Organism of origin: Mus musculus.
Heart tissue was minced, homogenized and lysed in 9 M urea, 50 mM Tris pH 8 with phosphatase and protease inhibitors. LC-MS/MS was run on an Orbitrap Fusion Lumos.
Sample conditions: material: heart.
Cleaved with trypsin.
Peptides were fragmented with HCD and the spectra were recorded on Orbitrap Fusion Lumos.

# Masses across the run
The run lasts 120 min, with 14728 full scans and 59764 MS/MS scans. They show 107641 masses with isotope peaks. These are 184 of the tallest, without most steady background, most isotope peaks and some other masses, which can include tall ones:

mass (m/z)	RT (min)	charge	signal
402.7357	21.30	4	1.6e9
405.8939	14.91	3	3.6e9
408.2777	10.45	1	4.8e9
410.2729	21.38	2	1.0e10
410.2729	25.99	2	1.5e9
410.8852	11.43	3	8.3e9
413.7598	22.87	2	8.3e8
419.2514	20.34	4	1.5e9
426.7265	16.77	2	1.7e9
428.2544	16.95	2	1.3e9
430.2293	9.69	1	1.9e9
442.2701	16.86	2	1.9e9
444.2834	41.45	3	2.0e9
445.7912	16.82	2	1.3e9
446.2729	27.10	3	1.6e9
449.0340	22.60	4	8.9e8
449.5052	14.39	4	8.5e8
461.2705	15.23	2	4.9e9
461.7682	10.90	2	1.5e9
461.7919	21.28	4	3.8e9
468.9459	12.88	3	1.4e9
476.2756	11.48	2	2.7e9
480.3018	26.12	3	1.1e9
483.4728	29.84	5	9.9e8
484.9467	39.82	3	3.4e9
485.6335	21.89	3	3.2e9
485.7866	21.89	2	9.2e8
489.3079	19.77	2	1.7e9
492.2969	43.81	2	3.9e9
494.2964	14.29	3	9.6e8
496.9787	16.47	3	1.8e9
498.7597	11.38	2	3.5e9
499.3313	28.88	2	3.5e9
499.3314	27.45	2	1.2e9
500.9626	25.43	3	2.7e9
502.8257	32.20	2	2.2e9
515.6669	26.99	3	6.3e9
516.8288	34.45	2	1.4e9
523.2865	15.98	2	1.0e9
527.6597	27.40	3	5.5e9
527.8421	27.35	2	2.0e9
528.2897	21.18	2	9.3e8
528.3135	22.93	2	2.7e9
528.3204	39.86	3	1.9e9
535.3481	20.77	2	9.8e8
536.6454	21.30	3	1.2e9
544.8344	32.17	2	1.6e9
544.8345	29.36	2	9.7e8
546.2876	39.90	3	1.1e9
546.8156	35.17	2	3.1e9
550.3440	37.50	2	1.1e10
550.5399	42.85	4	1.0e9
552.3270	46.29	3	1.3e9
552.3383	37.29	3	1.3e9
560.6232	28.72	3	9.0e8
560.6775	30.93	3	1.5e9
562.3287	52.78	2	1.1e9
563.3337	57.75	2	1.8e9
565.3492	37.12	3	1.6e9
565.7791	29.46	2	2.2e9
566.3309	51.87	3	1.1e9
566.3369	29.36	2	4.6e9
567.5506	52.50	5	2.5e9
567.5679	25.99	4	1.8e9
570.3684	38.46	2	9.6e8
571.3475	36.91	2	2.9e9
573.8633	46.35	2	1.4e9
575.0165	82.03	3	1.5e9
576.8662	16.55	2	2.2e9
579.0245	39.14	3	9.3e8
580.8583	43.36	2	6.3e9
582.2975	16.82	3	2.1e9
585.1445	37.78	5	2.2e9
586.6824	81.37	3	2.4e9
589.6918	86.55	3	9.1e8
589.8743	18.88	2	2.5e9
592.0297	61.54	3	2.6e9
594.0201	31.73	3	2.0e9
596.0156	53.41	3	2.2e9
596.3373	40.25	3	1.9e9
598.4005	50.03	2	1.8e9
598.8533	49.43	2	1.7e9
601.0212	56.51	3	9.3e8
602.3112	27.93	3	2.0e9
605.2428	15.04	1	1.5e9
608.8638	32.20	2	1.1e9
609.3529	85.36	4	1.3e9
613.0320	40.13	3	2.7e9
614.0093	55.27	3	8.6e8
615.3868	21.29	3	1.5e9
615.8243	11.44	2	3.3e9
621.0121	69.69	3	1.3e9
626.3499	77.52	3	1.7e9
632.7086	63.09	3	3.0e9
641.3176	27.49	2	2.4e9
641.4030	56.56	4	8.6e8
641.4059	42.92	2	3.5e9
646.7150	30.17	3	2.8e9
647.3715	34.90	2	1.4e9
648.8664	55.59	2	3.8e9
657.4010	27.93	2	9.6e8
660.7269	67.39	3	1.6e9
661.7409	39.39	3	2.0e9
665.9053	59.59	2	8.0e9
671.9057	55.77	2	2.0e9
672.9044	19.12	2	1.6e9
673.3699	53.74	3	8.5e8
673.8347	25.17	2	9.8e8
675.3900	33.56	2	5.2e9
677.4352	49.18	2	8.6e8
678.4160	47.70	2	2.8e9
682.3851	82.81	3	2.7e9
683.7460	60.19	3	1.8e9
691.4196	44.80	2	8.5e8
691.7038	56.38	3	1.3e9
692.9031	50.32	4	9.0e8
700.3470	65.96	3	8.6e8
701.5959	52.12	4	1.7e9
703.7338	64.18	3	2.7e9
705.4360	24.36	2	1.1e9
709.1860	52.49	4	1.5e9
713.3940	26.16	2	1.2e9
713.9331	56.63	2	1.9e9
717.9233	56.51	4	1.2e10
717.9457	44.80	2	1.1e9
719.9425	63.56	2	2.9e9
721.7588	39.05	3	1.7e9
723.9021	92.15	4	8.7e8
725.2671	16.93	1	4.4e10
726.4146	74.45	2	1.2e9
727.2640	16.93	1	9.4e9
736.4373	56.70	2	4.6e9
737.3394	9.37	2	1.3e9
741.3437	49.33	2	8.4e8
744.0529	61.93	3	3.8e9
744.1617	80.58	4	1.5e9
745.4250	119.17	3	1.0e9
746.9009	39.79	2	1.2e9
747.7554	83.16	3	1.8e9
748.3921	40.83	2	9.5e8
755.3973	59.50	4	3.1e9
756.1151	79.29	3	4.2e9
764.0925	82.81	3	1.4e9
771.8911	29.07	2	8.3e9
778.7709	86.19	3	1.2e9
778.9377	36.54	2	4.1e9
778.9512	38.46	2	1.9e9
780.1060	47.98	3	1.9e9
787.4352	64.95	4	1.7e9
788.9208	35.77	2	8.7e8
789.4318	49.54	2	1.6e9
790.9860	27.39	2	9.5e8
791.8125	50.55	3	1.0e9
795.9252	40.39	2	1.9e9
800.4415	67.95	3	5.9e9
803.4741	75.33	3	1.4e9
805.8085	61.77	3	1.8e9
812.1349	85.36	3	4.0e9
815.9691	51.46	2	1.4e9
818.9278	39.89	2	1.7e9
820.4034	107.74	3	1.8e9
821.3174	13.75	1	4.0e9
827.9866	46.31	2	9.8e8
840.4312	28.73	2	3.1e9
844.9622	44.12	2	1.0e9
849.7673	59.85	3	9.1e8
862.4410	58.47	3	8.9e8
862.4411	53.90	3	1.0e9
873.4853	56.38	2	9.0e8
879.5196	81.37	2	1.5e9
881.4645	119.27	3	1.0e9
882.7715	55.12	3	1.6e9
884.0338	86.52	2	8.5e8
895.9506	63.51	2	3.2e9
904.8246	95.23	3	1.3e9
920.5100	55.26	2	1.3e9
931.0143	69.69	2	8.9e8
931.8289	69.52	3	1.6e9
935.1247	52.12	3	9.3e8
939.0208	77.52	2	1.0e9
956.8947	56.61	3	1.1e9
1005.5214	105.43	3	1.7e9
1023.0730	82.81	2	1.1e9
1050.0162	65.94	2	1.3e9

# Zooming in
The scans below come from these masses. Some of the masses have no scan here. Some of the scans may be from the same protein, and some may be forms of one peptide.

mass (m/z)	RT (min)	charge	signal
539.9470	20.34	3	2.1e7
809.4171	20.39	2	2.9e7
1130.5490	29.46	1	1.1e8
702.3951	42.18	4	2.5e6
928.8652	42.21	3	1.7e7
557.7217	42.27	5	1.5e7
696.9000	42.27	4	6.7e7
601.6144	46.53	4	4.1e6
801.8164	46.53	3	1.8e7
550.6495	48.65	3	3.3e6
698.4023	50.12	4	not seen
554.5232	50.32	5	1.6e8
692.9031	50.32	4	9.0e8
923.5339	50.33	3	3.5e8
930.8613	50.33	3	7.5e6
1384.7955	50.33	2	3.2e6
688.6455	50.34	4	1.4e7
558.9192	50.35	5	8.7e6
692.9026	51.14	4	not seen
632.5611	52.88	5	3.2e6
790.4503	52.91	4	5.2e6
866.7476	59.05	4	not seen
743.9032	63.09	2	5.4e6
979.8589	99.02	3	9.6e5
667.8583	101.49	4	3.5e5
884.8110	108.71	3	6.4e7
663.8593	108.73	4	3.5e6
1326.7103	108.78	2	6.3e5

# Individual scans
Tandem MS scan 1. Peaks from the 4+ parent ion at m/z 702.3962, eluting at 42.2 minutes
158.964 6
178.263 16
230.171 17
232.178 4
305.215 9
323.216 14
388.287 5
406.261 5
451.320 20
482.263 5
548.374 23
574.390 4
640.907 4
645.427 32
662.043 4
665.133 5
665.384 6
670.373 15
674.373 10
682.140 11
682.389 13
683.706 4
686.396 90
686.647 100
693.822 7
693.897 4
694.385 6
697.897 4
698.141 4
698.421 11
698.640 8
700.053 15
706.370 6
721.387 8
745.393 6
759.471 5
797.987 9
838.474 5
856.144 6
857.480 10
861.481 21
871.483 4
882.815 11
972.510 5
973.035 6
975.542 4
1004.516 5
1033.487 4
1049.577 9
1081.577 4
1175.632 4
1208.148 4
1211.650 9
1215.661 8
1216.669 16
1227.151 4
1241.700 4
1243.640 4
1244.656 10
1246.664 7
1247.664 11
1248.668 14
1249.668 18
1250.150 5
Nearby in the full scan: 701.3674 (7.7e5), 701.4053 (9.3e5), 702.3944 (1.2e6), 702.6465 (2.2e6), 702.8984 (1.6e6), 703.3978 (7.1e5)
Call: unknown

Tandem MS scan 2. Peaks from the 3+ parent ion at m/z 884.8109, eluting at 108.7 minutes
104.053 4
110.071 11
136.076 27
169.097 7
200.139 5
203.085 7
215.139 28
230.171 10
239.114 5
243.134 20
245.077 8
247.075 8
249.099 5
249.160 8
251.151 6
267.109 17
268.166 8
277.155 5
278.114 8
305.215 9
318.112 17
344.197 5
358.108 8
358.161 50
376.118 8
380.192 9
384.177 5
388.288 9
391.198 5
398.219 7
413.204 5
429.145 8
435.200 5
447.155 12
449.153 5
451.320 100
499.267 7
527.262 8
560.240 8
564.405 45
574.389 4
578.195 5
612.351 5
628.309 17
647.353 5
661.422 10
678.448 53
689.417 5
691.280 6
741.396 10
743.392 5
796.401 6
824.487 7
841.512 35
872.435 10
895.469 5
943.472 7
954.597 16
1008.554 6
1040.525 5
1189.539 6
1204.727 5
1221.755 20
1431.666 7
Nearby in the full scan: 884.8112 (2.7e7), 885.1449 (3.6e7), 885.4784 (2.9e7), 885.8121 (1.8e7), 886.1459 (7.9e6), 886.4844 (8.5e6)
Call: IEDMAMLTFLHEPAVLYNLK(+304.21)
Confidence in the match: 99%
Annotated peaks: 104.053 [imm(M)]; 110.071 [imm(H)]; 136.076 [imm(Y)]; 169.097 [internal PA]; 203.085 [internal MA]; 215.139 [a2]; 239.114 [internal HE-CO]; 243.134 [b2]; 245.077 [internal ED]; 247.075 [internal DM]; 249.099 [internal HE-H2O]; 249.160 [internal LY-CO]; 251.151 [internal LH]; 267.109 [internal HE]; 268.166 [internal PAV]; 277.155 [internal LY]; 278.114 [internal YN]; 305.215 [whole tag]; 318.112 [internal DMA]; 358.108 [internal EDM-H2O]; 358.161 [b3]; 376.118 [internal EDM]; 380.192 [internal LHE]; 391.198 [internal LYN]; 398.219 [internal FLH]; 435.200 [internal HEPA]; 447.155 [internal EDMA]; 449.153 [internal DMAM]; 451.320 [y1]; 499.267 [internal TFLH]; 527.262 [internal FLHE]; 560.240 [b5]; 564.405 [y2]; 661.422 [y3-NH3]; 678.448 [y3]; 691.280 [b6]; 824.487 [y4-NH3]; 841.512 [y4]; 954.597 [y5]; 1204.727 [y8-NH3]; 1221.755 [y8]; 1431.666 [b12]

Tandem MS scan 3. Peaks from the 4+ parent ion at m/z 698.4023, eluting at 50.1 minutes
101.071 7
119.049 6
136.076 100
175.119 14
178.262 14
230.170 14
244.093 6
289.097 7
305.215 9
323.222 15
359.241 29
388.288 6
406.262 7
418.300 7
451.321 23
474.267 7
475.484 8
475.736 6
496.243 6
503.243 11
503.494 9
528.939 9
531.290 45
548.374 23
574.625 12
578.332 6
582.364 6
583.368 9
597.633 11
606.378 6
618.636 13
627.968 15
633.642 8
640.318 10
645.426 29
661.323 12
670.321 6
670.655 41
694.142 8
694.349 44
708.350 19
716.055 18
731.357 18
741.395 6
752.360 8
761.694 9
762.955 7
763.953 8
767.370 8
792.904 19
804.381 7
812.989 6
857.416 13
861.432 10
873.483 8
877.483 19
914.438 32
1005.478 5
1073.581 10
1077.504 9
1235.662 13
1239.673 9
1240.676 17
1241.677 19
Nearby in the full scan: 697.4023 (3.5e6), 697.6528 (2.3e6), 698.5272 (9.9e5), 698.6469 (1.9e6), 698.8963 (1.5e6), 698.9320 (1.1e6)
Call: (+304.21)-TVTIK(+304.21)EDQVMQQNPPK(+304.21) with a sodium ion in place of a proton (+21.982 Da); the site is not settled
Confidence in the match: 40%
Annotated peaks: 101.071 [imm(Q)]; 305.215 [whole tag]; 406.262 [b1]; 451.321 [y1]; 548.374 [y2]; 606.378 [b3]; 645.426 [y3]; 694.142 [precursor-NH3 4+]; 1073.581 [b13 2+]

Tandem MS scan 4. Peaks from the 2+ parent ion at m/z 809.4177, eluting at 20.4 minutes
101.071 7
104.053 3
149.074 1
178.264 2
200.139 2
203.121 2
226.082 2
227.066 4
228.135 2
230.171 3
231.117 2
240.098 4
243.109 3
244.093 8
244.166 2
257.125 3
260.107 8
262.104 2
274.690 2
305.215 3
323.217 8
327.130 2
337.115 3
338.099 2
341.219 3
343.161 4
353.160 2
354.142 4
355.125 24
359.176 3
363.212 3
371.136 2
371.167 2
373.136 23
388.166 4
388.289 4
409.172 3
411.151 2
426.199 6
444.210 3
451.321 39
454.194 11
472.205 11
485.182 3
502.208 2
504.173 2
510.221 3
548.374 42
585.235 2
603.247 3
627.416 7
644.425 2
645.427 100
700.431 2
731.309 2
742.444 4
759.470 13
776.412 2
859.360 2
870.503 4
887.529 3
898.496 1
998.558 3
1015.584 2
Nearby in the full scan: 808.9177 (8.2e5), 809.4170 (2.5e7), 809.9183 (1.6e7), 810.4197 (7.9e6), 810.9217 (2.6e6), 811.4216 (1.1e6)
Call: EDQVMQQNPPK(+304.21)
Confidence in the match: 99%
Annotated peaks: 101.071 [imm(Q)]; 104.053 [imm(M)]; 200.139 [internal QV-CO]; 203.121 [internal VM-CO]; 227.066 [b2-H2O]; 228.135 [internal QV]; 231.117 [internal VM]; 243.109 [internal QN]; 244.093 [internal DQ]; 257.125 [internal QQ]; 260.107 [internal MQ]; 305.215 [whole tag]; 343.161 [internal DQV]; 355.125 [b3-H2O]; 359.176 [internal QVM]; 371.167 [internal QQN]; 373.136 [b3]; 388.166 [internal MQQ]; 444.210 [a4]; 451.321 [y1]; 454.194 [b4-H2O]; 472.205 [b4]; 502.208 [internal MQQN]; 548.374 [y2]; 585.235 [b5-H2O]; 603.247 [b5]; 627.416 [y3-H2O]; 645.427 [y3]; 731.309 [b6]; 742.444 [y4-NH3]; 759.470 [y4]; 859.360 [b7]; 870.503 [y5-NH3]; 887.529 [y5]; 998.558 [y6-NH3]; 1015.584 [y6]

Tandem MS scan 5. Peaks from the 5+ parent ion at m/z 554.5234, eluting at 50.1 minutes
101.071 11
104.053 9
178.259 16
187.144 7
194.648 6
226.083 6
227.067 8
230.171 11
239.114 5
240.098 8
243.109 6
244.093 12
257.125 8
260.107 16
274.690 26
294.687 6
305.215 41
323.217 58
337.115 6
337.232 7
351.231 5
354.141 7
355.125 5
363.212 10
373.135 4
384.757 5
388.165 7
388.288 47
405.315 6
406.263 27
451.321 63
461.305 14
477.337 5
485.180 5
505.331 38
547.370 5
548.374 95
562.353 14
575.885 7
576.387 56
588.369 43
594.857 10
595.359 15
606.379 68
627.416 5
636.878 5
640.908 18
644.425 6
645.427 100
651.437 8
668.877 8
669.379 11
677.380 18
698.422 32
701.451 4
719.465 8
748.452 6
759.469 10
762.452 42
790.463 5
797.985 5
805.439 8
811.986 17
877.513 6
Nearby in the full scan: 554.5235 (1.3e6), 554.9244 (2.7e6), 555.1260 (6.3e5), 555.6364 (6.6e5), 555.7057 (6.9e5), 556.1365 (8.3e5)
Against scan 4, the neutral mass is about 1150.76 Da heavier. The peaks in common include that scan's y1, y2, y3 and y4.
Call: (+304.21)-TVTIK(+304.21)EDQVMQQNPPK(+304.21)
Confidence in the match: 99%
Annotated peaks: 101.071 [imm(Q)]; 104.053 [imm(M)]; 243.109 [internal QN]; 244.093 [internal DQ]; 257.125 [internal QQ]; 260.107 [internal MQ]; 274.690 [y2 2+]; 305.215 [whole tag]; 323.217 [y3 2+]; 355.125 [internal EDQ-H2O]; 373.135 [internal EDQ]; 388.165 [internal MQQ]; 406.263 [b1]; 451.321 [y1]; 477.337 [a2]; 505.331 [b2]; 548.374 [y2]; 562.353 [internal K(+304.21)E]; 576.387 [b5 2+]; 588.369 [b3-H2O]; 606.379 [b3]; 627.416 [y3-H2O]; 640.908 [b6 2+]; 645.427 [y3]; 677.380 [internal K(+304.21)ED]; 698.422 [b7 2+]; 701.451 [b4-H2O]; 719.465 [b4]; 759.469 [y4]; 762.452 [b8 2+]; 790.463 [internal IK(+304.21)ED]; 805.439 [internal K(+304.21)EDQ]; 811.986 [b9 2+]; 877.513 [b10 2+]

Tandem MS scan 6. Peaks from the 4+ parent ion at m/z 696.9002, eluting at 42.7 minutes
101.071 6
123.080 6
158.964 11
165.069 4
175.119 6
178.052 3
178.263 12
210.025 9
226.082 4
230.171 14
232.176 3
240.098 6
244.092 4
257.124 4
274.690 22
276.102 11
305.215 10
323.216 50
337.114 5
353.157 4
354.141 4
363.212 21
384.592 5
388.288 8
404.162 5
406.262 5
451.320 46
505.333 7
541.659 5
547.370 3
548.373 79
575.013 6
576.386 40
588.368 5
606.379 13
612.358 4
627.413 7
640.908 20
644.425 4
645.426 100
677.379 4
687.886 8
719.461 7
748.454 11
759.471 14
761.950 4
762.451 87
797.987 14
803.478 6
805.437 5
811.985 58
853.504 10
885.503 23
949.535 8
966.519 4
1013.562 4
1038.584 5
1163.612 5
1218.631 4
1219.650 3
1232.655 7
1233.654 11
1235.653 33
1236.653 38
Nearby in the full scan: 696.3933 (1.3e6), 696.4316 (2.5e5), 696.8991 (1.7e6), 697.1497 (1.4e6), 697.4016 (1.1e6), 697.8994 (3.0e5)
Relative to scan 5, the neutral mass is about 15.99 Da heavier. The peaks in common include scan 5's b8 2+, b9 2+, y1, y2, y2 2+, y3, y3 2+ and y4. Shifted by that mass, divided by the ion's charge: scan 5's b10 2+ to 885.503.
Call: (+304.21)-TVTIK(+304.21)EDQVM(+15.99)QQNPPK(+304.21)
Confidence in the match: 99%
Annotated peaks: 101.071 [imm(Q)]; 244.092 [internal DQ]; 257.124 [internal QQ]; 274.690 [y2 2+]; 276.102 [internal M(+15.99)Q]; 305.215 [whole tag]; 323.216 [y3 2+]; 404.162 [internal M(+15.99)QQ]; 406.262 [b1]; 451.320 [y1]; 505.333 [b2]; 548.373 [y2]; 576.386 [b5 2+]; 588.368 [b3-H2O]; 606.379 [b3]; 627.413 [y3-H2O]; 640.908 [b6 2+]; 645.426 [y3]; 677.379 [internal K(+304.21)ED]; 719.461 [b4]; 759.471 [y4]; 762.451 [b8 2+]; 803.478 [b9-NH3 2+]; 805.437 [internal K(+304.21)EDQ]; 811.985 [b9 2+]; 885.503 [b10 2+]; 949.535 [b11 2+]; 1013.562 [b12 2+]

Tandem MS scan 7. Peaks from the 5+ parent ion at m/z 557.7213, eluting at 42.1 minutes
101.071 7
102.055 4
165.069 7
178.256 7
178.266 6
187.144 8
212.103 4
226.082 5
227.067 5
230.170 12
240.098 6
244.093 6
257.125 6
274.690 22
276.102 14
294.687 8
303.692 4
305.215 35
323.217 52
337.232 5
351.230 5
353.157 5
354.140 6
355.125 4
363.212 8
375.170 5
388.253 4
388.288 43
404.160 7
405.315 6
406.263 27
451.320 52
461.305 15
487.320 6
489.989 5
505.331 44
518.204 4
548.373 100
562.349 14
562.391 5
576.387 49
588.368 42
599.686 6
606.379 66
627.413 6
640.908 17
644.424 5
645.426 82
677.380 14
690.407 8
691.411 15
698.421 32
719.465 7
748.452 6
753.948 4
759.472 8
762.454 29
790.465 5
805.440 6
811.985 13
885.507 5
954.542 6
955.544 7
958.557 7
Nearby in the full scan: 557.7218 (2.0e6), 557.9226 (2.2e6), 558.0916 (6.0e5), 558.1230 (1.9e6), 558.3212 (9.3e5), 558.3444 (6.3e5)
Same neutral mass as scan 6, in a different charge state. Recurring here: that scan's b9 2+, b10 2+, y1, y2, y2 2+, y3, y3 2+ and y4.
Call: (+304.21)-TVTIK(+304.21)EDQVM(+15.99)QQNPPK(+304.21)
Confidence in the match: 99%
Annotated peaks: 101.071 [imm(Q)]; 102.055 [imm(E)]; 212.103 [internal NP]; 244.093 [internal DQ]; 257.125 [internal QQ]; 274.690 [y2 2+]; 276.102 [internal M(+15.99)Q]; 305.215 [whole tag]; 323.217 [y3 2+]; 375.170 [internal QVM(+15.99)]; 404.160 [internal M(+15.99)QQ]; 406.263 [b1]; 451.320 [y1]; 487.320 [b2-H2O]; 505.331 [b2]; 518.204 [internal M(+15.99)QQN]; 548.373 [y2]; 562.349 [internal K(+304.21)E]; 576.387 [b5 2+]; 588.368 [b3-H2O]; 606.379 [b3]; 627.413 [y3-H2O]; 640.908 [b6 2+]; 645.426 [y3]; 677.380 [internal K(+304.21)ED]; 698.421 [b7 2+]; 719.465 [b4]; 759.472 [y4]; 762.454 [b8 2+]; 790.465 [internal IK(+304.21)ED]; 805.440 [internal K(+304.21)EDQ]; 811.985 [b9 2+]; 885.507 [b10 2+]

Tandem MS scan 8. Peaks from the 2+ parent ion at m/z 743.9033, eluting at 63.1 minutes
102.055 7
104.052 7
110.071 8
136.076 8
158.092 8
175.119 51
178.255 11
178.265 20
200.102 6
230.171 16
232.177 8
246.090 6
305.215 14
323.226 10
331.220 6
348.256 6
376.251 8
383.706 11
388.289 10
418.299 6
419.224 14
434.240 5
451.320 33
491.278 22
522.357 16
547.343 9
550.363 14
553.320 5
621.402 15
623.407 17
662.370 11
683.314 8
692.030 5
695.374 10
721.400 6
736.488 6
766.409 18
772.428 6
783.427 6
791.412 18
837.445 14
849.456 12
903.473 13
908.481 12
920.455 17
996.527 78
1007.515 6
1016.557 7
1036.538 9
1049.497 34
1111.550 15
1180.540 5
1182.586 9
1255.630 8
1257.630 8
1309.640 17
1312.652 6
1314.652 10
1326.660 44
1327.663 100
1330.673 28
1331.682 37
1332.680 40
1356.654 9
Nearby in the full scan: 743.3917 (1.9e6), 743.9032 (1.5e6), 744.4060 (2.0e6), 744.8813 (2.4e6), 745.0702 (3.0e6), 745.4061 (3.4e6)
Call: (+304.21)-ADFGAAAQYLR
Confidence in the match: 99%
Annotated peaks: 136.076 [imm(Y)]; 158.092 [y1-NH3]; 175.119 [y1]; 200.102 [internal GAA]; 305.215 [whole tag]; 348.256 [a1]; 376.251 [b1]; 434.240 [y3-NH3]; 491.278 [b2]; 695.374 [b4]; 721.400 [y6]; 766.409 [b5]; 837.445 [b6]; 849.456 [y8]; 908.481 [b7]; 996.527 [y9]; 1036.538 [b8]; 1111.550 [y10]; 1182.586 [b9-NH3]

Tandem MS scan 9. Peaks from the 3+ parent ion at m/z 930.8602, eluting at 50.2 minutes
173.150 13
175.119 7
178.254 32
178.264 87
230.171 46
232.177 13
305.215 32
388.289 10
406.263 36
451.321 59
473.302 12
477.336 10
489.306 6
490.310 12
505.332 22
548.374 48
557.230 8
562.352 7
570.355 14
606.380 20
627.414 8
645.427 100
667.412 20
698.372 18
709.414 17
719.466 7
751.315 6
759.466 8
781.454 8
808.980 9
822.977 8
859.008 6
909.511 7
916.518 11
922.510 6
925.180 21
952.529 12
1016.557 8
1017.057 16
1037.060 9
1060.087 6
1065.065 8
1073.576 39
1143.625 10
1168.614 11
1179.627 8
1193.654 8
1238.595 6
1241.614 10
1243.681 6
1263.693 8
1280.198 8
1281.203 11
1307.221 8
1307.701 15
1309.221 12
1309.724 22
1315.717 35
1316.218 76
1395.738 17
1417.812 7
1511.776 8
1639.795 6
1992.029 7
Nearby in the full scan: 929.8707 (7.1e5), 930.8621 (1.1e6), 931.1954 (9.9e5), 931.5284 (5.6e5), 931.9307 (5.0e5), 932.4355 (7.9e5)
Against scan 5, this peptide measures about 21.98 Da heavier. Shared peaks include scan 5's b1, b2, b3, b4, y1, y2, y3 and y4. Moved by the same mass, divided by the ion's charge: scan 5's b7 2+ to 709.414, b9 2+ to 822.977.
Call: (+304.21)-TVTIK(+304.21)EDQVMQQNPPK(+304.21) with a sodium ion in place of a proton (+21.982 Da) (unlocalised)
Confidence in the match: 90%
Annotated peaks: 305.215 [whole tag]; 406.263 [b1]; 451.321 [y1]; 477.336 [a2]; 505.332 [b2]; 548.374 [y2]; 606.380 [b3]; 627.414 [y3-H2O]; 645.427 [y3]; 709.414 [b7 2+]; 719.466 [b4]; 759.466 [y4]; 822.977 [b9 2+]; 925.180 [precursor-NH3 3+]; 952.529 [b11 2+]; 1016.557 [b12 2+]; 1017.057 [b12 2+ iso1]; 1065.065 [b13-NH3 2+]; 1073.576 [b13 2+]; 1143.625 [y14 2+]; 1417.812 [b7]; 1639.795 [y11]

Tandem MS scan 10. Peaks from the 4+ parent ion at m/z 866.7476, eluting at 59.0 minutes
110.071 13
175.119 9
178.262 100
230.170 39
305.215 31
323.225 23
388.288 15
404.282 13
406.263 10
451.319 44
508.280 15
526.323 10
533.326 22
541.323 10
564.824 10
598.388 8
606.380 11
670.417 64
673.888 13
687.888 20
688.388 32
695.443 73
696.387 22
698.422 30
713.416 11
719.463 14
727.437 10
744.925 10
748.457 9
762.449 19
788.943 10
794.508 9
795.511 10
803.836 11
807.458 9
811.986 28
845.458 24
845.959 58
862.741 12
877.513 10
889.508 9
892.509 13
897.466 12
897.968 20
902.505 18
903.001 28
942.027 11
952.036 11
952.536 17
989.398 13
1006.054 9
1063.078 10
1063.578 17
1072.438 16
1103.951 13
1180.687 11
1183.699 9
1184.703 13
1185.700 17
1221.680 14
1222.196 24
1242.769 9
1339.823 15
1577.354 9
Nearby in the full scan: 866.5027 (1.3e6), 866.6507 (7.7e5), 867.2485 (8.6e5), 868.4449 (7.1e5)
Compared with scan 5, this peptide measures about 695.38 Da heavier. Shared peaks include that scan's b1, b3, b4, b7 2+, b8 2+, b9 2+, b10 2+ and y1.
Call: (+304.21)-TVTIK(+304.21)EDQVMQ(+0.98)QNPPK(+304.21)FDK(+304.21)
Confidence in the match: 85%
Not ruled out: (+304.21)-TVTIK(+304.21)EDQVMQQ(+0.98)NPPK(+304.21)FDK(+304.21) 10%
Too few site-determining ions to place the modification firmly.
Annotated peaks for the first candidate: 305.215 [whole tag]; 406.263 [b1]; 451.319 [y1]; 606.380 [b3]; 670.417 [y6 2+]; 696.387 [y3-NH3]; 698.422 [b7 2+]; 713.416 [y3]; 719.463 [b4]; 727.437 [y7 2+]; 762.449 [b8 2+]; 811.986 [b9 2+]; 877.513 [b10 2+]; 889.508 [internal PPK(+304.21)FD]; 942.027 [b11 2+]; 1006.054 [b12 2+]; 1063.078 [b13 2+]; 1063.578 [b13 2+ iso1]; 1242.769 [y5]; 1339.823 [y6]

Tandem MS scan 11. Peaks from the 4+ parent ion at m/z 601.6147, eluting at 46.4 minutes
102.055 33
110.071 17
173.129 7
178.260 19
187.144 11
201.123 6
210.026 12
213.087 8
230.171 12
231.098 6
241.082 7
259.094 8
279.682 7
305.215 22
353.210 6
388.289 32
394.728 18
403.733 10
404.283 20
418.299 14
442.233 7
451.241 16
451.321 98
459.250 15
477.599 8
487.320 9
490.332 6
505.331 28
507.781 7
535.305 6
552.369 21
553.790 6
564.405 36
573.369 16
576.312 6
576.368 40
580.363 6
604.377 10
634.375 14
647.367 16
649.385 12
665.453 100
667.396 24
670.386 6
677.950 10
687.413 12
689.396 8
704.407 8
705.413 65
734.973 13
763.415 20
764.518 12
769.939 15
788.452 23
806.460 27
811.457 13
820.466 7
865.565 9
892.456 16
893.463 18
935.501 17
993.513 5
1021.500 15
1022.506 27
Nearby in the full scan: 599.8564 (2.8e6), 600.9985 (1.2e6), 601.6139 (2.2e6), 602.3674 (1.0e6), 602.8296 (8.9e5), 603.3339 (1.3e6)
Call: (+304.21)-VTAETENGK(+304.21)TVTIK(+304.21)
Confidence in the match: 99%
Annotated peaks: 102.055 [imm(E)]; 173.129 [internal TV-CO]; 201.123 [internal TV]; 213.087 [internal ET-H2O]; 231.098 [internal ET]; 305.215 [whole tag]; 404.283 [b1]; 451.321 [y1]; 487.320 [b2-H2O]; 490.332 [internal GK(+304.21)]; 505.331 [b2]; 564.405 [y2]; 576.368 [b3]; 604.377 [internal NGK(+304.21)]; 665.453 [y3]; 667.396 [y13 3+]; 677.950 [y7 2+]; 705.413 [b4]; 734.973 [y8 2+]; 764.518 [y4]; 769.939 [b9 2+]; 788.452 [b5-H2O]; 806.460 [b5]; 811.457 [b10-H2O 2+]; 820.466 [b10 2+]; 865.565 [y5]; 935.501 [b6]
Looks chimeric with: (+304.21)-ISEEEELDTK(+304.21) [z=3] - 552.369 [y2]; 634.375 [b3]; 763.415 [b4]; 892.456 [b5]; 1021.500 [b6]

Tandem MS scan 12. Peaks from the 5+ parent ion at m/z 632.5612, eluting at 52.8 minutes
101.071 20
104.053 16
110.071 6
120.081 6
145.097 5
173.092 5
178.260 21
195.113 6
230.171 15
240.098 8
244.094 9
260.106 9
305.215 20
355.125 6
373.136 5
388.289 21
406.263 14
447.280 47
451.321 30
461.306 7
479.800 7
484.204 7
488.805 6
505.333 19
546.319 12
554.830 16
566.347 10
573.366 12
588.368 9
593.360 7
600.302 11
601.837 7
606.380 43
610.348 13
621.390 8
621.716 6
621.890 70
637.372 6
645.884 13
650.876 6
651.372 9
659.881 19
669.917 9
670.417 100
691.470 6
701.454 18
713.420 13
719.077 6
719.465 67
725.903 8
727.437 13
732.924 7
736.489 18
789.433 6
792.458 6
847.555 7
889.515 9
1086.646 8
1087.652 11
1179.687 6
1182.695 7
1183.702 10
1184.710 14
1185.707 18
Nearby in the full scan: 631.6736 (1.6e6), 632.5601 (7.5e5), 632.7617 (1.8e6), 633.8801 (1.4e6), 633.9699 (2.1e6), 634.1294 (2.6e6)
Against scan 10, the neutral mass is about 305.19 Da lighter. Shared peaks include scan 10's y1, y3, y6 2+ and y7 2+. Moved by the same mass, divided by the ion's charge: that scan's b11 2+ to 789.433.
Call: TVTIK(+304.21)EDQVMQQNPPK(+304.21)FDK(+304.21)
Confidence in the match: 99%
Annotated peaks: 101.071 [imm(Q)]; 104.053 [imm(M)]; 120.081 [imm(F)]; 195.113 [internal PP]; 244.094 [internal DQ]; 260.106 [internal MQ]; 305.215 [whole tag]; 355.125 [internal EDQ-H2O]; 373.136 [internal EDQ]; 447.280 [y6 3+]; 451.321 [y1]; 479.800 [b6-H2O 2+]; 488.805 [b6 2+]; 546.319 [b7 2+]; 566.347 [y2]; 573.366 [y4 2+]; 601.837 [b8-NH3 2+]; 610.348 [b8 2+]; 621.890 [y5 2+]; 650.876 [b9-H2O 2+]; 651.372 [b9-NH3 2+]; 659.881 [b9 2+]; 670.417 [y6 2+]; 713.420 [y3]; 727.437 [y7 2+]; 789.433 [b11 2+]; 792.458 [internal PK(+304.21)FD]; 847.555 [b5]; 889.515 [internal PPK(+304.21)FD]

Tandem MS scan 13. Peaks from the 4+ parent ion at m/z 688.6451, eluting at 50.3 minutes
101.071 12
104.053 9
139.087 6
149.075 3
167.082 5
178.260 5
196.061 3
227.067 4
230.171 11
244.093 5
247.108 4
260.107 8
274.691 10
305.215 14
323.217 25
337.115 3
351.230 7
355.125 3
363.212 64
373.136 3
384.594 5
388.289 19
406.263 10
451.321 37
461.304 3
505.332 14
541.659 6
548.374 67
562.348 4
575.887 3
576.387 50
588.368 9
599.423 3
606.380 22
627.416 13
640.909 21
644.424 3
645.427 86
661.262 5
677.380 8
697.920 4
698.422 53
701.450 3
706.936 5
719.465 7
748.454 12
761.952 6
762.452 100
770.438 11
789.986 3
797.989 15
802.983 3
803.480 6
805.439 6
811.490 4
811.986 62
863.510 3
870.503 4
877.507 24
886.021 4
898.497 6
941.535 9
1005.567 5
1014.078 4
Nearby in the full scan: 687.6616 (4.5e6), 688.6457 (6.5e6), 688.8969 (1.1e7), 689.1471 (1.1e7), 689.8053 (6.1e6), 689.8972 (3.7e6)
Against scan 5, this peptide measures about 17.03 Da lighter. Shared peaks include that scan's b8 2+, b9 2+, b10 2+, y1, y2, y2 2+, y3 and y3 2+.
Call: (+304.21)-TVTIK(+304.21)EDQVMQQN(-17.03)PPK(+304.21)
Confidence in the match: 75%
Not ruled out: (+304.21)-TVTIK(+304.21)EDQVMQQ(-17.03)NPPK(+304.21) 10%
Too few site-determining ions to place the modification firmly.
Annotated peaks for the first candidate: 101.071 [imm(Q)]; 104.053 [imm(M)]; 244.093 [internal DQ]; 260.107 [internal MQ]; 274.691 [y2 2+]; 305.215 [whole tag]; 323.217 [y3 2+]; 355.125 [internal EDQ-H2O]; 363.212 [y4-NH3 2+]; 373.136 [internal EDQ]; 406.263 [b1]; 451.321 [y1]; 505.332 [b2]; 548.374 [y2]; 576.387 [b5 2+]; 588.368 [b3-H2O]; 606.380 [b3]; 627.416 [y3-H2O]; 640.909 [b6 2+]; 645.427 [y3]; 677.380 [internal K(+304.21)ED]; 698.422 [b7 2+]; 701.450 [b4-H2O]; 719.465 [b4]; 762.452 [b8 2+]; 802.983 [b9-H2O 2+]; 803.480 [b9-NH3 2+]; 805.439 [internal K(+304.21)EDQ]; 811.986 [b9 2+]; 870.503 [y5]; 877.507 [b10 2+]; 941.535 [b11 2+]; 1005.567 [b12 2+]

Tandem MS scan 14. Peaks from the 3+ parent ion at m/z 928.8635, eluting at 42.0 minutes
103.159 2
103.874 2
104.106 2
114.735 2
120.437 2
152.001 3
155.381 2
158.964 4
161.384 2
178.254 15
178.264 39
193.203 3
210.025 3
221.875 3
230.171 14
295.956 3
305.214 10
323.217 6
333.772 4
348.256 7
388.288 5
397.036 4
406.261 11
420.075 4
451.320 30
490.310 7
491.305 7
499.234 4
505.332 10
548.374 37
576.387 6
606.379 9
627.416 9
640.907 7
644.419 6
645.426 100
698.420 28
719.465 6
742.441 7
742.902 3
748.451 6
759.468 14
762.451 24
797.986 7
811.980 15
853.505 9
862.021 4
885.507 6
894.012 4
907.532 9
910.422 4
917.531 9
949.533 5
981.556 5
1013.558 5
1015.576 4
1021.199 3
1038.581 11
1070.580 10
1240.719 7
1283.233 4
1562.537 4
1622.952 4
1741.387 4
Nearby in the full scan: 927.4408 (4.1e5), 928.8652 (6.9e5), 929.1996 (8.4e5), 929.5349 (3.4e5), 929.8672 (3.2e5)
Same neutral mass as scan 7, in a different charge state and at about the same time. Shared peaks include that scan's b8 2+, b9 2+, b10 2+, y1, y2, y3, y3 2+ and y4.
Call: (+304.21)-TVTIK(+304.21)EDQVM(+15.99)QQNPPK(+304.21)
Confidence in the match: 99%
Annotated peaks: 305.214 [whole tag]; 323.217 [y3 2+]; 406.261 [b1]; 451.320 [y1]; 505.332 [b2]; 548.374 [y2]; 576.387 [b5 2+]; 606.379 [b3]; 627.416 [y3-H2O]; 640.907 [b6 2+]; 645.426 [y3]; 698.420 [b7 2+]; 719.465 [b4]; 742.441 [y4-NH3]; 759.468 [y4]; 762.451 [b8 2+]; 811.980 [b9 2+]; 885.507 [b10 2+]; 907.532 [precursor-CH4SO 3+]; 949.533 [b11 2+]; 1013.558 [b12 2+]; 1015.576 [y6]; 1070.580 [b13 2+]; 1622.952 [b9]

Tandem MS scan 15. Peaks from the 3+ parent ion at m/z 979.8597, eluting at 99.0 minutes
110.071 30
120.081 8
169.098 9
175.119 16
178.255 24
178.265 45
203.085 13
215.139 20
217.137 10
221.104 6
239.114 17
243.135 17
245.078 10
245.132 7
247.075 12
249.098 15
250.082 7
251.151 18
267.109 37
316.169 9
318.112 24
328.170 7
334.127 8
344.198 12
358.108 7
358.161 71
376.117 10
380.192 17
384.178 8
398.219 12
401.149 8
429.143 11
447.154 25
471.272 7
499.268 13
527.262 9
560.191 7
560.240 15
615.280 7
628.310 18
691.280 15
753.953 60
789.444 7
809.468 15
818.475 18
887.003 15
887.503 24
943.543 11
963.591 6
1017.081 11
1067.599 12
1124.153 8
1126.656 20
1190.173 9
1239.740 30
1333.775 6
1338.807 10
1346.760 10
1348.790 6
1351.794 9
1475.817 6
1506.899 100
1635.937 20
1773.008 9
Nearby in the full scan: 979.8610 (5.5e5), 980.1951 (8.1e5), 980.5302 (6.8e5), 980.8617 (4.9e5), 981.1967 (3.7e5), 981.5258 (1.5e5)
Relative to scan 2, the neutral mass is about 285.15 Da heavier. Shared peaks include that scan's b2, b3, b5 and b6. Moved by the same mass: scan 2's y3 to 963.591 (y5 here), y4 to 1126.656 (y6 here), y5 to 1239.740 (y7 here), y8 to 1506.899 (y10 here).
Call: IEDMAMLTFLHEPAVLYNLK(+304.21)ER
Confidence in the match: 99%
Annotated peaks: 110.071 [imm(H)]; 120.081 [imm(F)]; 169.098 [internal PA]; 175.119 [y1]; 203.085 [internal MA]; 215.139 [a2]; 217.137 [internal ML-CO]; 239.114 [internal HE-CO]; 243.135 [b2]; 245.078 [internal ED]; 245.132 [internal ML]; 247.075 [internal DM]; 249.098 [internal HE-H2O]; 251.151 [internal LH]; 267.109 [internal HE]; 316.169 [internal AML]; 318.112 [internal DMA]; 334.127 [internal MAM]; 358.108 [internal EDM-H2O]; 358.161 [b3]; 376.117 [internal EDM]; 380.192 [internal LHE]; 398.219 [internal FLH]; 447.154 [internal EDMA]; 499.268 [internal TFLH]; 527.262 [internal FLHE]; 560.240 [b5]; 691.280 [b6]; 753.953 [y10 2+]; 809.468 [y11-H2O 2+]; 818.475 [y11 2+]; 887.003 [y12 2+]; 887.503 [y12 2+ iso1]; 943.543 [y13 2+]; 963.591 [y5]; 1017.081 [y14 2+]; 1067.599 [y15 2+]; 1124.153 [y16 2+]; 1126.656 [y6]; 1239.740 [y7]; 1338.807 [y8]; 1506.899 [y10]; 1635.937 [y11]; 1773.008 [y12]

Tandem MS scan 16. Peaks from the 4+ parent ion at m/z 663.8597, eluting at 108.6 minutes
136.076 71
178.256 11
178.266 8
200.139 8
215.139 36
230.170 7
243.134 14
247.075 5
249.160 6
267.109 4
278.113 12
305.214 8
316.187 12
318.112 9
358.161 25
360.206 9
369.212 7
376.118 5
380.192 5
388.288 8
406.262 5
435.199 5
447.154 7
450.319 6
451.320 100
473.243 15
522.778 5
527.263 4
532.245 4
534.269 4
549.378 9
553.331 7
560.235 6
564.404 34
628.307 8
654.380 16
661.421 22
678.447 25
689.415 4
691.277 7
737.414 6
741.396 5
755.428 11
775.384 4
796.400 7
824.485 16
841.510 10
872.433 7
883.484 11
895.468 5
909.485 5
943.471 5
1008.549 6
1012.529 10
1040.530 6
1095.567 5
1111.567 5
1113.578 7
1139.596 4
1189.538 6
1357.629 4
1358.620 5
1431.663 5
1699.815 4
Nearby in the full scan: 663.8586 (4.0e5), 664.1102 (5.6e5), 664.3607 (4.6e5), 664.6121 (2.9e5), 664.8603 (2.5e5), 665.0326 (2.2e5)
The same neutral mass as scan 2, in a different charge state and at about the same time. The peaks in common include that scan's b3, b5, b6, b12, y1, y2, y3 and y4.
Call: IEDMAMLTFLHEPAVLYNLK(+304.21)
Confidence in the match: 90%
Annotated peaks: 136.076 [imm(Y)]; 215.139 [a2]; 243.134 [b2]; 247.075 [internal DM]; 267.109 [internal HE]; 278.113 [internal YN]; 305.214 [whole tag]; 318.112 [internal DMA]; 358.161 [b3]; 376.118 [internal EDM]; 380.192 [internal LHE]; 435.199 [internal HEPA]; 447.154 [internal EDMA]; 451.320 [y1]; 527.263 [internal FLHE]; 532.245 [a5]; 560.235 [b5]; 564.404 [y2]; 661.421 [y3-NH3]; 678.447 [y3]; 691.277 [b6]; 824.485 [y4-NH3]; 841.510 [y4]; 1431.663 [b12]

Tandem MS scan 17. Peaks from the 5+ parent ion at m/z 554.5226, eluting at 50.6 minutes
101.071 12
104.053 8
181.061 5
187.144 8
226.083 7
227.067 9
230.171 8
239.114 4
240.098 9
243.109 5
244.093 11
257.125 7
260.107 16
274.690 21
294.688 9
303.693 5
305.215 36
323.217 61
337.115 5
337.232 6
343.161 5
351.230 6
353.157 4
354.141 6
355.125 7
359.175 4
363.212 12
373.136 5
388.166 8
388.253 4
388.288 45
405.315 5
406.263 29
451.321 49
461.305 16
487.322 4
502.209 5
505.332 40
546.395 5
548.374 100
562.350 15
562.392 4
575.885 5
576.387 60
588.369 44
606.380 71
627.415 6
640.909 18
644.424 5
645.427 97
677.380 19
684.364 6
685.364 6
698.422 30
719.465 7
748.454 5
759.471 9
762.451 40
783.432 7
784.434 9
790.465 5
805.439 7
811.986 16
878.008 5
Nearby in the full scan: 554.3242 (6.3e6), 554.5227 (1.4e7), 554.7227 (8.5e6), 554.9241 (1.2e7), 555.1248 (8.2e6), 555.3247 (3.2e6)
Same precursor as scan 5. The peaks in common include that scan's b8 2+, b9 2+, y1, y2, y2 2+, y3, y3 2+ and y4.
Call: (+304.21)-TVTIK(+304.21)EDQVMQQNPPK(+304.21)
Confidence in the match: 99%
Annotated peaks: 101.071 [imm(Q)]; 104.053 [imm(M)]; 243.109 [internal QN]; 244.093 [internal DQ]; 257.125 [internal QQ]; 260.107 [internal MQ]; 274.690 [y2 2+]; 305.215 [whole tag]; 323.217 [y3 2+]; 343.161 [internal DQV]; 355.125 [internal EDQ-H2O]; 359.175 [internal QVM]; 373.136 [internal EDQ]; 388.166 [internal MQQ]; 406.263 [b1]; 451.321 [y1]; 487.322 [b2-H2O]; 502.209 [internal MQQN]; 505.332 [b2]; 546.395 [internal IK(+304.21)]; 548.374 [y2]; 562.350 [internal K(+304.21)E]; 576.387 [b5 2+]; 588.369 [b3-H2O]; 606.380 [b3]; 627.415 [y3-H2O]; 640.909 [b6 2+]; 645.427 [y3]; 677.380 [internal K(+304.21)ED]; 698.422 [b7 2+]; 719.465 [b4]; 759.471 [y4]; 762.451 [b8 2+]; 790.465 [internal IK(+304.21)ED]; 805.439 [internal K(+304.21)EDQ]; 811.986 [b9 2+]

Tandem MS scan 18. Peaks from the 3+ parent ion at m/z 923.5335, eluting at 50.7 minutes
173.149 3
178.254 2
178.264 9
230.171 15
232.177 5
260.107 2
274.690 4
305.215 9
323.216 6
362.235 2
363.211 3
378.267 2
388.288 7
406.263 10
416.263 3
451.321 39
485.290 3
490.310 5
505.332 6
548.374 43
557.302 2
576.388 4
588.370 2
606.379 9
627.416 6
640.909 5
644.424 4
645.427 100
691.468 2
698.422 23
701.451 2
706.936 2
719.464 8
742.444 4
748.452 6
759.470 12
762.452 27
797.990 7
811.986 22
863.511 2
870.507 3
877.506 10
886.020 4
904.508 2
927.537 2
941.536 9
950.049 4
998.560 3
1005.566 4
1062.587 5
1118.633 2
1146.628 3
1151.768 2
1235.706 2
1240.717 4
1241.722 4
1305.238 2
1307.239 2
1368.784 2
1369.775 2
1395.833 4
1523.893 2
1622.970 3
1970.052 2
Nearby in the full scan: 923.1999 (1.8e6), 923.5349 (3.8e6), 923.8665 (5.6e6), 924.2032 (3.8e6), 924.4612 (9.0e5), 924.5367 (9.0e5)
Same neutral mass as scan 5, at another charge. The peaks in common include scan 5's b9 2+, b10 2+, y1, y2, y2 2+, y3, y3 2+ and y4.
Call: (+304.21)-TVTIK(+304.21)EDQVMQQNPPK(+304.21)
Confidence in the match: 99%
Annotated peaks: 260.107 [internal MQ]; 274.690 [y2 2+]; 305.215 [whole tag]; 323.216 [y3 2+]; 378.267 [a1]; 406.263 [b1]; 451.321 [y1]; 505.332 [b2]; 548.374 [y2]; 576.388 [b5 2+]; 588.370 [b3-H2O]; 606.379 [b3]; 627.416 [y3-H2O]; 640.909 [b6 2+]; 645.427 [y3]; 691.468 [a4]; 698.422 [b7 2+]; 701.451 [b4-H2O]; 719.464 [b4]; 742.444 [y4-NH3]; 759.470 [y4]; 762.452 [b8 2+]; 811.986 [b9 2+]; 870.507 [y5-NH3]; 877.506 [b10 2+]; 941.536 [b11 2+]; 998.560 [y6-NH3]; 1005.566 [b12 2+]; 1062.587 [b13 2+]; 1146.628 [y7]; 1151.768 [b5]; 1395.833 [b7]; 1523.893 [b8]; 1622.970 [b9]

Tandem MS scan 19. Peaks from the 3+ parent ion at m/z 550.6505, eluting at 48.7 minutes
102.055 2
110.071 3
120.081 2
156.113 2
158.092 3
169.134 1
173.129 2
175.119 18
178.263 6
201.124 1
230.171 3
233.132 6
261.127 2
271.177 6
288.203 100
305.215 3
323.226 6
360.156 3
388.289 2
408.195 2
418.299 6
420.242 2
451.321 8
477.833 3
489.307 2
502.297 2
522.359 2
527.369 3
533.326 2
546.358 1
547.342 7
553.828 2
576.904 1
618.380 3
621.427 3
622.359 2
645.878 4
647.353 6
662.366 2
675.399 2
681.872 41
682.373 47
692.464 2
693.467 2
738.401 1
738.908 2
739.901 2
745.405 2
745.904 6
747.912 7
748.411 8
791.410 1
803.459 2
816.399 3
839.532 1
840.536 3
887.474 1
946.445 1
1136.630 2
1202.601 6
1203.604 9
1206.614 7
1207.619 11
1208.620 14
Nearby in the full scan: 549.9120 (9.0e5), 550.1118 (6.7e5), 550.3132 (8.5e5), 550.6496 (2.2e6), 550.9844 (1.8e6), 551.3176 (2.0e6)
Call: (+304.21)-LEAQTRPFDIR
Confidence in the match: 99%
Annotated peaks: 102.055 [imm(E)]; 120.081 [imm(F)]; 158.092 [y1-NH3]; 175.119 [y1]; 271.177 [y2-NH3]; 288.203 [y2]; 305.215 [whole tag]; 360.156 [internal PFD]; 418.299 [b1]; 502.297 [b6 2+]; 547.342 [b2]; 618.380 [b3]; 647.353 [y5]; 681.872 [b9 2+]; 682.373 [b9 2+ iso1]; 803.459 [y6]; 887.474 [y7-NH3]

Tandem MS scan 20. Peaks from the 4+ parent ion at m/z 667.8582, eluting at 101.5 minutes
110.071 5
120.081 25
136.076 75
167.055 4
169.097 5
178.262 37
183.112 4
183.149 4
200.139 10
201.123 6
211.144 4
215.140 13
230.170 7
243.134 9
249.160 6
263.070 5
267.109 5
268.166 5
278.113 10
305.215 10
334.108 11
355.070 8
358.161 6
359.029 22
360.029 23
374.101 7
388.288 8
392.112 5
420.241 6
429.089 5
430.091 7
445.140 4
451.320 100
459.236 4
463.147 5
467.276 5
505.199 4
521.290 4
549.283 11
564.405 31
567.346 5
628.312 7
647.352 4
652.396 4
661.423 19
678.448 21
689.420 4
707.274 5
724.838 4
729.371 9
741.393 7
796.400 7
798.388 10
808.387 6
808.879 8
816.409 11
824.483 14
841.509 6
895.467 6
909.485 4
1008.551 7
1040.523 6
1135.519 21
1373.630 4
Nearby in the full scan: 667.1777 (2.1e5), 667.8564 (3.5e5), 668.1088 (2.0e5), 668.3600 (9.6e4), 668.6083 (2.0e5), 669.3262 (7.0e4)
Against scan 2, the neutral mass is about 15.99 Da heavier. Shared peaks include scan 2's b2, b3, y1, y2, y3 and y4. Moved by the same mass: that scan's b6 to 707.274.
Call: IEDM(+15.99)AMLTFLHEPAVLYNLK(+304.21)
Confidence in the match: 70%
Not ruled out: IEDMAM(+15.99)LTFLHEPAVLYNLK(+304.21) 20%
Too few site-determining ions to place the modification firmly.
Annotated peaks for the first candidate: 110.071 [imm(H)]; 120.081 [imm(F)]; 136.076 [imm(Y)]; 169.097 [internal PA]; 215.140 [a2]; 243.134 [b2]; 263.070 [internal DM(+15.99)]; 267.109 [internal HE]; 268.166 [internal PAV]; 278.113 [internal YN]; 305.215 [whole tag]; 334.108 [internal DM(+15.99)A]; 358.161 [b3]; 374.101 [internal EDM(+15.99)-H2O]; 392.112 [internal EDM(+15.99)]; 451.320 [y1]; 463.147 [internal EDM(+15.99)A]; 505.199 [b4]; 564.405 [y2]; 661.423 [y3-NH3]; 678.448 [y3]; 707.274 [b6]; 808.387 [b14 2+]; 824.483 [y4-NH3]; 841.509 [y4]

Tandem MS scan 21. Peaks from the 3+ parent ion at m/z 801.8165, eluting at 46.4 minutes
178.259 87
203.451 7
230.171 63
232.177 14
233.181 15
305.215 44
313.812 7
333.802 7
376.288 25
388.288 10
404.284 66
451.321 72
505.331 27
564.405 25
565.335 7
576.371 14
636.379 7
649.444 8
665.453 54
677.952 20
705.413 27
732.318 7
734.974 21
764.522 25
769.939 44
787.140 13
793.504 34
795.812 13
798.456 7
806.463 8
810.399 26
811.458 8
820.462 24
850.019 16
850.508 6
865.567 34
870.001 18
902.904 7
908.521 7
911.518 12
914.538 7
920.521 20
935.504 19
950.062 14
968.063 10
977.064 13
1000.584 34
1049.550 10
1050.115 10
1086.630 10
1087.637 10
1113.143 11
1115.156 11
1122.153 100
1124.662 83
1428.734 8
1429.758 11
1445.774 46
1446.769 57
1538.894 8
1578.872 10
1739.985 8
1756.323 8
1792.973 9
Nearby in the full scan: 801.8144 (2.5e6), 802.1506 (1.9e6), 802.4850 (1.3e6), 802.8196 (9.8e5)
The same neutral mass as scan 11, in a different charge state and at about the same time. Recurring here: that scan's b10 2+, y1, y2, y3, y4, y5, y7 2+ and y8 2+.
Call: (+304.21)-VTAETENGK(+304.21)TVTIK(+304.21)
Confidence in the match: 99%
Annotated peaks: 305.215 [whole tag]; 376.288 [a1]; 404.284 [b1]; 451.321 [y1]; 505.331 [b2]; 564.405 [y2]; 576.371 [b3]; 649.444 [y6 2+]; 665.453 [y3]; 677.952 [y7 2+]; 705.413 [b4]; 734.974 [y8 2+]; 764.522 [y4]; 769.939 [b9 2+]; 795.812 [precursor-H2O 3+]; 806.463 [b5]; 811.458 [b10-H2O 2+]; 820.462 [b10 2+]; 850.019 [y10 2+]; 865.567 [y5]; 870.001 [b11 2+]; 911.518 [b12-H2O 2+]; 914.538 [y11 2+]; 920.521 [b12 2+]; 935.504 [b6]; 950.062 [y12 2+]; 968.063 [b13-H2O 2+]; 977.064 [b13 2+]; 1000.584 [y13 2+]; 1049.550 [b7]

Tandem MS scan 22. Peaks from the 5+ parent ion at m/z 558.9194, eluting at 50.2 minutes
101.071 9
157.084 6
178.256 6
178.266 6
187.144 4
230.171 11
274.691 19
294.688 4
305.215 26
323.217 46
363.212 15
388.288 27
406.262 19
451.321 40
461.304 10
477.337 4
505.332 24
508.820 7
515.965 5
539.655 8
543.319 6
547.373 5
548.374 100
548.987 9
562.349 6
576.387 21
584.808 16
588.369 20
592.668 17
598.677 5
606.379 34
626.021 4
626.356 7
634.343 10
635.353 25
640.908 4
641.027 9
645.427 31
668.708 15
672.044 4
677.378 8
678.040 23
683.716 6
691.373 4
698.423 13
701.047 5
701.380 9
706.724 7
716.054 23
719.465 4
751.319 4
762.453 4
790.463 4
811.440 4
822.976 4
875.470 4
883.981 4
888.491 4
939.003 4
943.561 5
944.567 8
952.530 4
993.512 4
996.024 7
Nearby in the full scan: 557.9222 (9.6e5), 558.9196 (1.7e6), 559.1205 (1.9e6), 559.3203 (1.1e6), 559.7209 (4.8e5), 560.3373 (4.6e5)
The same neutral mass and time as scan 9, whose b2, b3, b4, b9 2+, b11 2+, y2 and y3 are here too. So this is probably the same peptide, though this scan can't settle it alone.
Call: none found

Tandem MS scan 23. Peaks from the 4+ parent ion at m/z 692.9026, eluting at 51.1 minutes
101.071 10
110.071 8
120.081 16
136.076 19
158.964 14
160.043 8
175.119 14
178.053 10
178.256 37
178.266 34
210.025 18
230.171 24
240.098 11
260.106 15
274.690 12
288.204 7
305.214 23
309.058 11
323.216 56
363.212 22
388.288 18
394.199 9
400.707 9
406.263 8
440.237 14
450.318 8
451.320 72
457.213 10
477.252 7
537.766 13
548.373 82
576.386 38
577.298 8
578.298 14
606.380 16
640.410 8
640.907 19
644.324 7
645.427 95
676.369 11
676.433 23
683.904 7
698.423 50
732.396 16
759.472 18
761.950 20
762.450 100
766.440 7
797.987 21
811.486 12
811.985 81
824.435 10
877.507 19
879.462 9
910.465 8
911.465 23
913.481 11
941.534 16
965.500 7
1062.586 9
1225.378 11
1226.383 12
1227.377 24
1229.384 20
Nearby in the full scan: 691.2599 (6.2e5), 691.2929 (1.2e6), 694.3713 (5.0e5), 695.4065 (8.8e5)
Same neutral mass as scan 5, in a different charge state. Shared peaks include scan 5's b9 2+, b10 2+, y1, y2, y2 2+, y3, y3 2+ and y4.
Call: (+304.21)-TVTIK(+304.21)EDQVMQQNPPK(+304.21)
Confidence in the match: 99%
Annotated peaks: 101.071 [imm(Q)]; 260.106 [internal MQ]; 274.690 [y2 2+]; 305.214 [whole tag]; 323.216 [y3 2+]; 406.263 [b1]; 451.320 [y1]; 548.373 [y2]; 576.386 [b5 2+]; 606.380 [b3]; 640.907 [b6 2+]; 645.427 [y3]; 698.423 [b7 2+]; 759.472 [y4]; 762.450 [b8 2+]; 811.985 [b9 2+]; 877.507 [b10 2+]; 941.534 [b11 2+]; 1062.586 [b13 2+]

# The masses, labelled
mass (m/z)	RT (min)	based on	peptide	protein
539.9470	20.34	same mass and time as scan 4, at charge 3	EDQVMQQNPPK(+304.21)	Myh6 (or a close relative)
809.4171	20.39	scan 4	EDQVMQQNPPK(+304.21)	Myh6 (or a close relative)
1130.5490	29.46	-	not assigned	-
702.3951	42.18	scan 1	not assigned	-
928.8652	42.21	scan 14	(+304.21)-TVTIK(+304.21)EDQVM(+15.99)QQNPPK(+304.21)	Myh6
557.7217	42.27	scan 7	(+304.21)-TVTIK(+304.21)EDQVM(+15.99)QQNPPK(+304.21)	Myh6
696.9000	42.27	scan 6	(+304.21)-TVTIK(+304.21)EDQVM(+15.99)QQNPPK(+304.21)	Myh6
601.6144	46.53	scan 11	(+304.21)-VTAETENGK(+304.21)TVTIK(+304.21)	Myh6
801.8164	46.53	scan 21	(+304.21)-VTAETENGK(+304.21)TVTIK(+304.21)	Myh6
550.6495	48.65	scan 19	(+304.21)-LEAQTRPFDIR	Myh6
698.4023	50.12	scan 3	(+304.21)-TVTIK(+304.21)EDQVMQQNPPK(+304.21) with a sodium ion in place of a proton (+21.982 Da); the site is not settled (only a guess)	Myh6, if the peptide is right
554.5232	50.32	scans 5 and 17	(+304.21)-TVTIK(+304.21)EDQVMQQNPPK(+304.21)	Myh6
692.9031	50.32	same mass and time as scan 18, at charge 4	(+304.21)-TVTIK(+304.21)EDQVMQQNPPK(+304.21)	Myh6
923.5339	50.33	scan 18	(+304.21)-TVTIK(+304.21)EDQVMQQNPPK(+304.21)	Myh6
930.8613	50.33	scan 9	(+304.21)-TVTIK(+304.21)EDQVMQQNPPK(+304.21) + a sodium ion in place of a proton (+21.982 Da) (site open)	Myh6
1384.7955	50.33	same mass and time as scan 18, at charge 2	(+304.21)-TVTIK(+304.21)EDQVMQQNPPK(+304.21)	Myh6
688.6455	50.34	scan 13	(+304.21)-TVTIK(+304.21)EDQVMQQN(-17.03)PPK(+304.21) (site uncertain)	Myh6
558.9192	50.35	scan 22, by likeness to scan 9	(+304.21)-TVTIK(+304.21)EDQVMQQNPPK(+304.21) and a sodium ion in place of a proton (+21.982 Da), position not fixed by the fragments	Myh6
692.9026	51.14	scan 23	(+304.21)-TVTIK(+304.21)EDQVMQQNPPK(+304.21)	Myh6
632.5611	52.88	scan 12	TVTIK(+304.21)EDQVMQQNPPK(+304.21)FDK(+304.21)	Myh6
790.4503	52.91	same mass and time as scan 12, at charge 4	TVTIK(+304.21)EDQVMQQNPPK(+304.21)FDK(+304.21)	Myh6
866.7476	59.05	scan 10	(+304.21)-TVTIK(+304.21)EDQVMQ(+0.98)QNPPK(+304.21)FDK(+304.21) (site uncertain)	Myh6
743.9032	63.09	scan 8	(+304.21)-ADFGAAAQYLR	Myh6
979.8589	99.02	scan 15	IEDMAMLTFLHEPAVLYNLK(+304.21)ER	Myh6 (or a close relative)
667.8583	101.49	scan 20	IEDM(+15.99)AMLTFLHEPAVLYNLK(+304.21) (site uncertain)	Myh6 (or a close relative)
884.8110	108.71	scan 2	IEDMAMLTFLHEPAVLYNLK(+304.21)	Myh6 (or a close relative)
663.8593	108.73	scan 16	IEDMAMLTFLHEPAVLYNLK(+304.21)	Myh6 (or a close relative)
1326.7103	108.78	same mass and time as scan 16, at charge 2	IEDMAMLTFLHEPAVLYNLK(+304.21)	Myh6 (or a close relative)

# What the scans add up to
- Scans 2, 4, 5, 6, 7, 8, 9, 10, 11, 12, 13, 14, 15, 16, 17, 18, 19, 20, 21 and 23: 8 peptides of Myosin-6 (Myh6, Q02566). These scans cover residues 7-17, 24-34 and 59-108 of its 1938 residues. 3 of the peptides could also come from a close relative. Scan 3 may belong here too.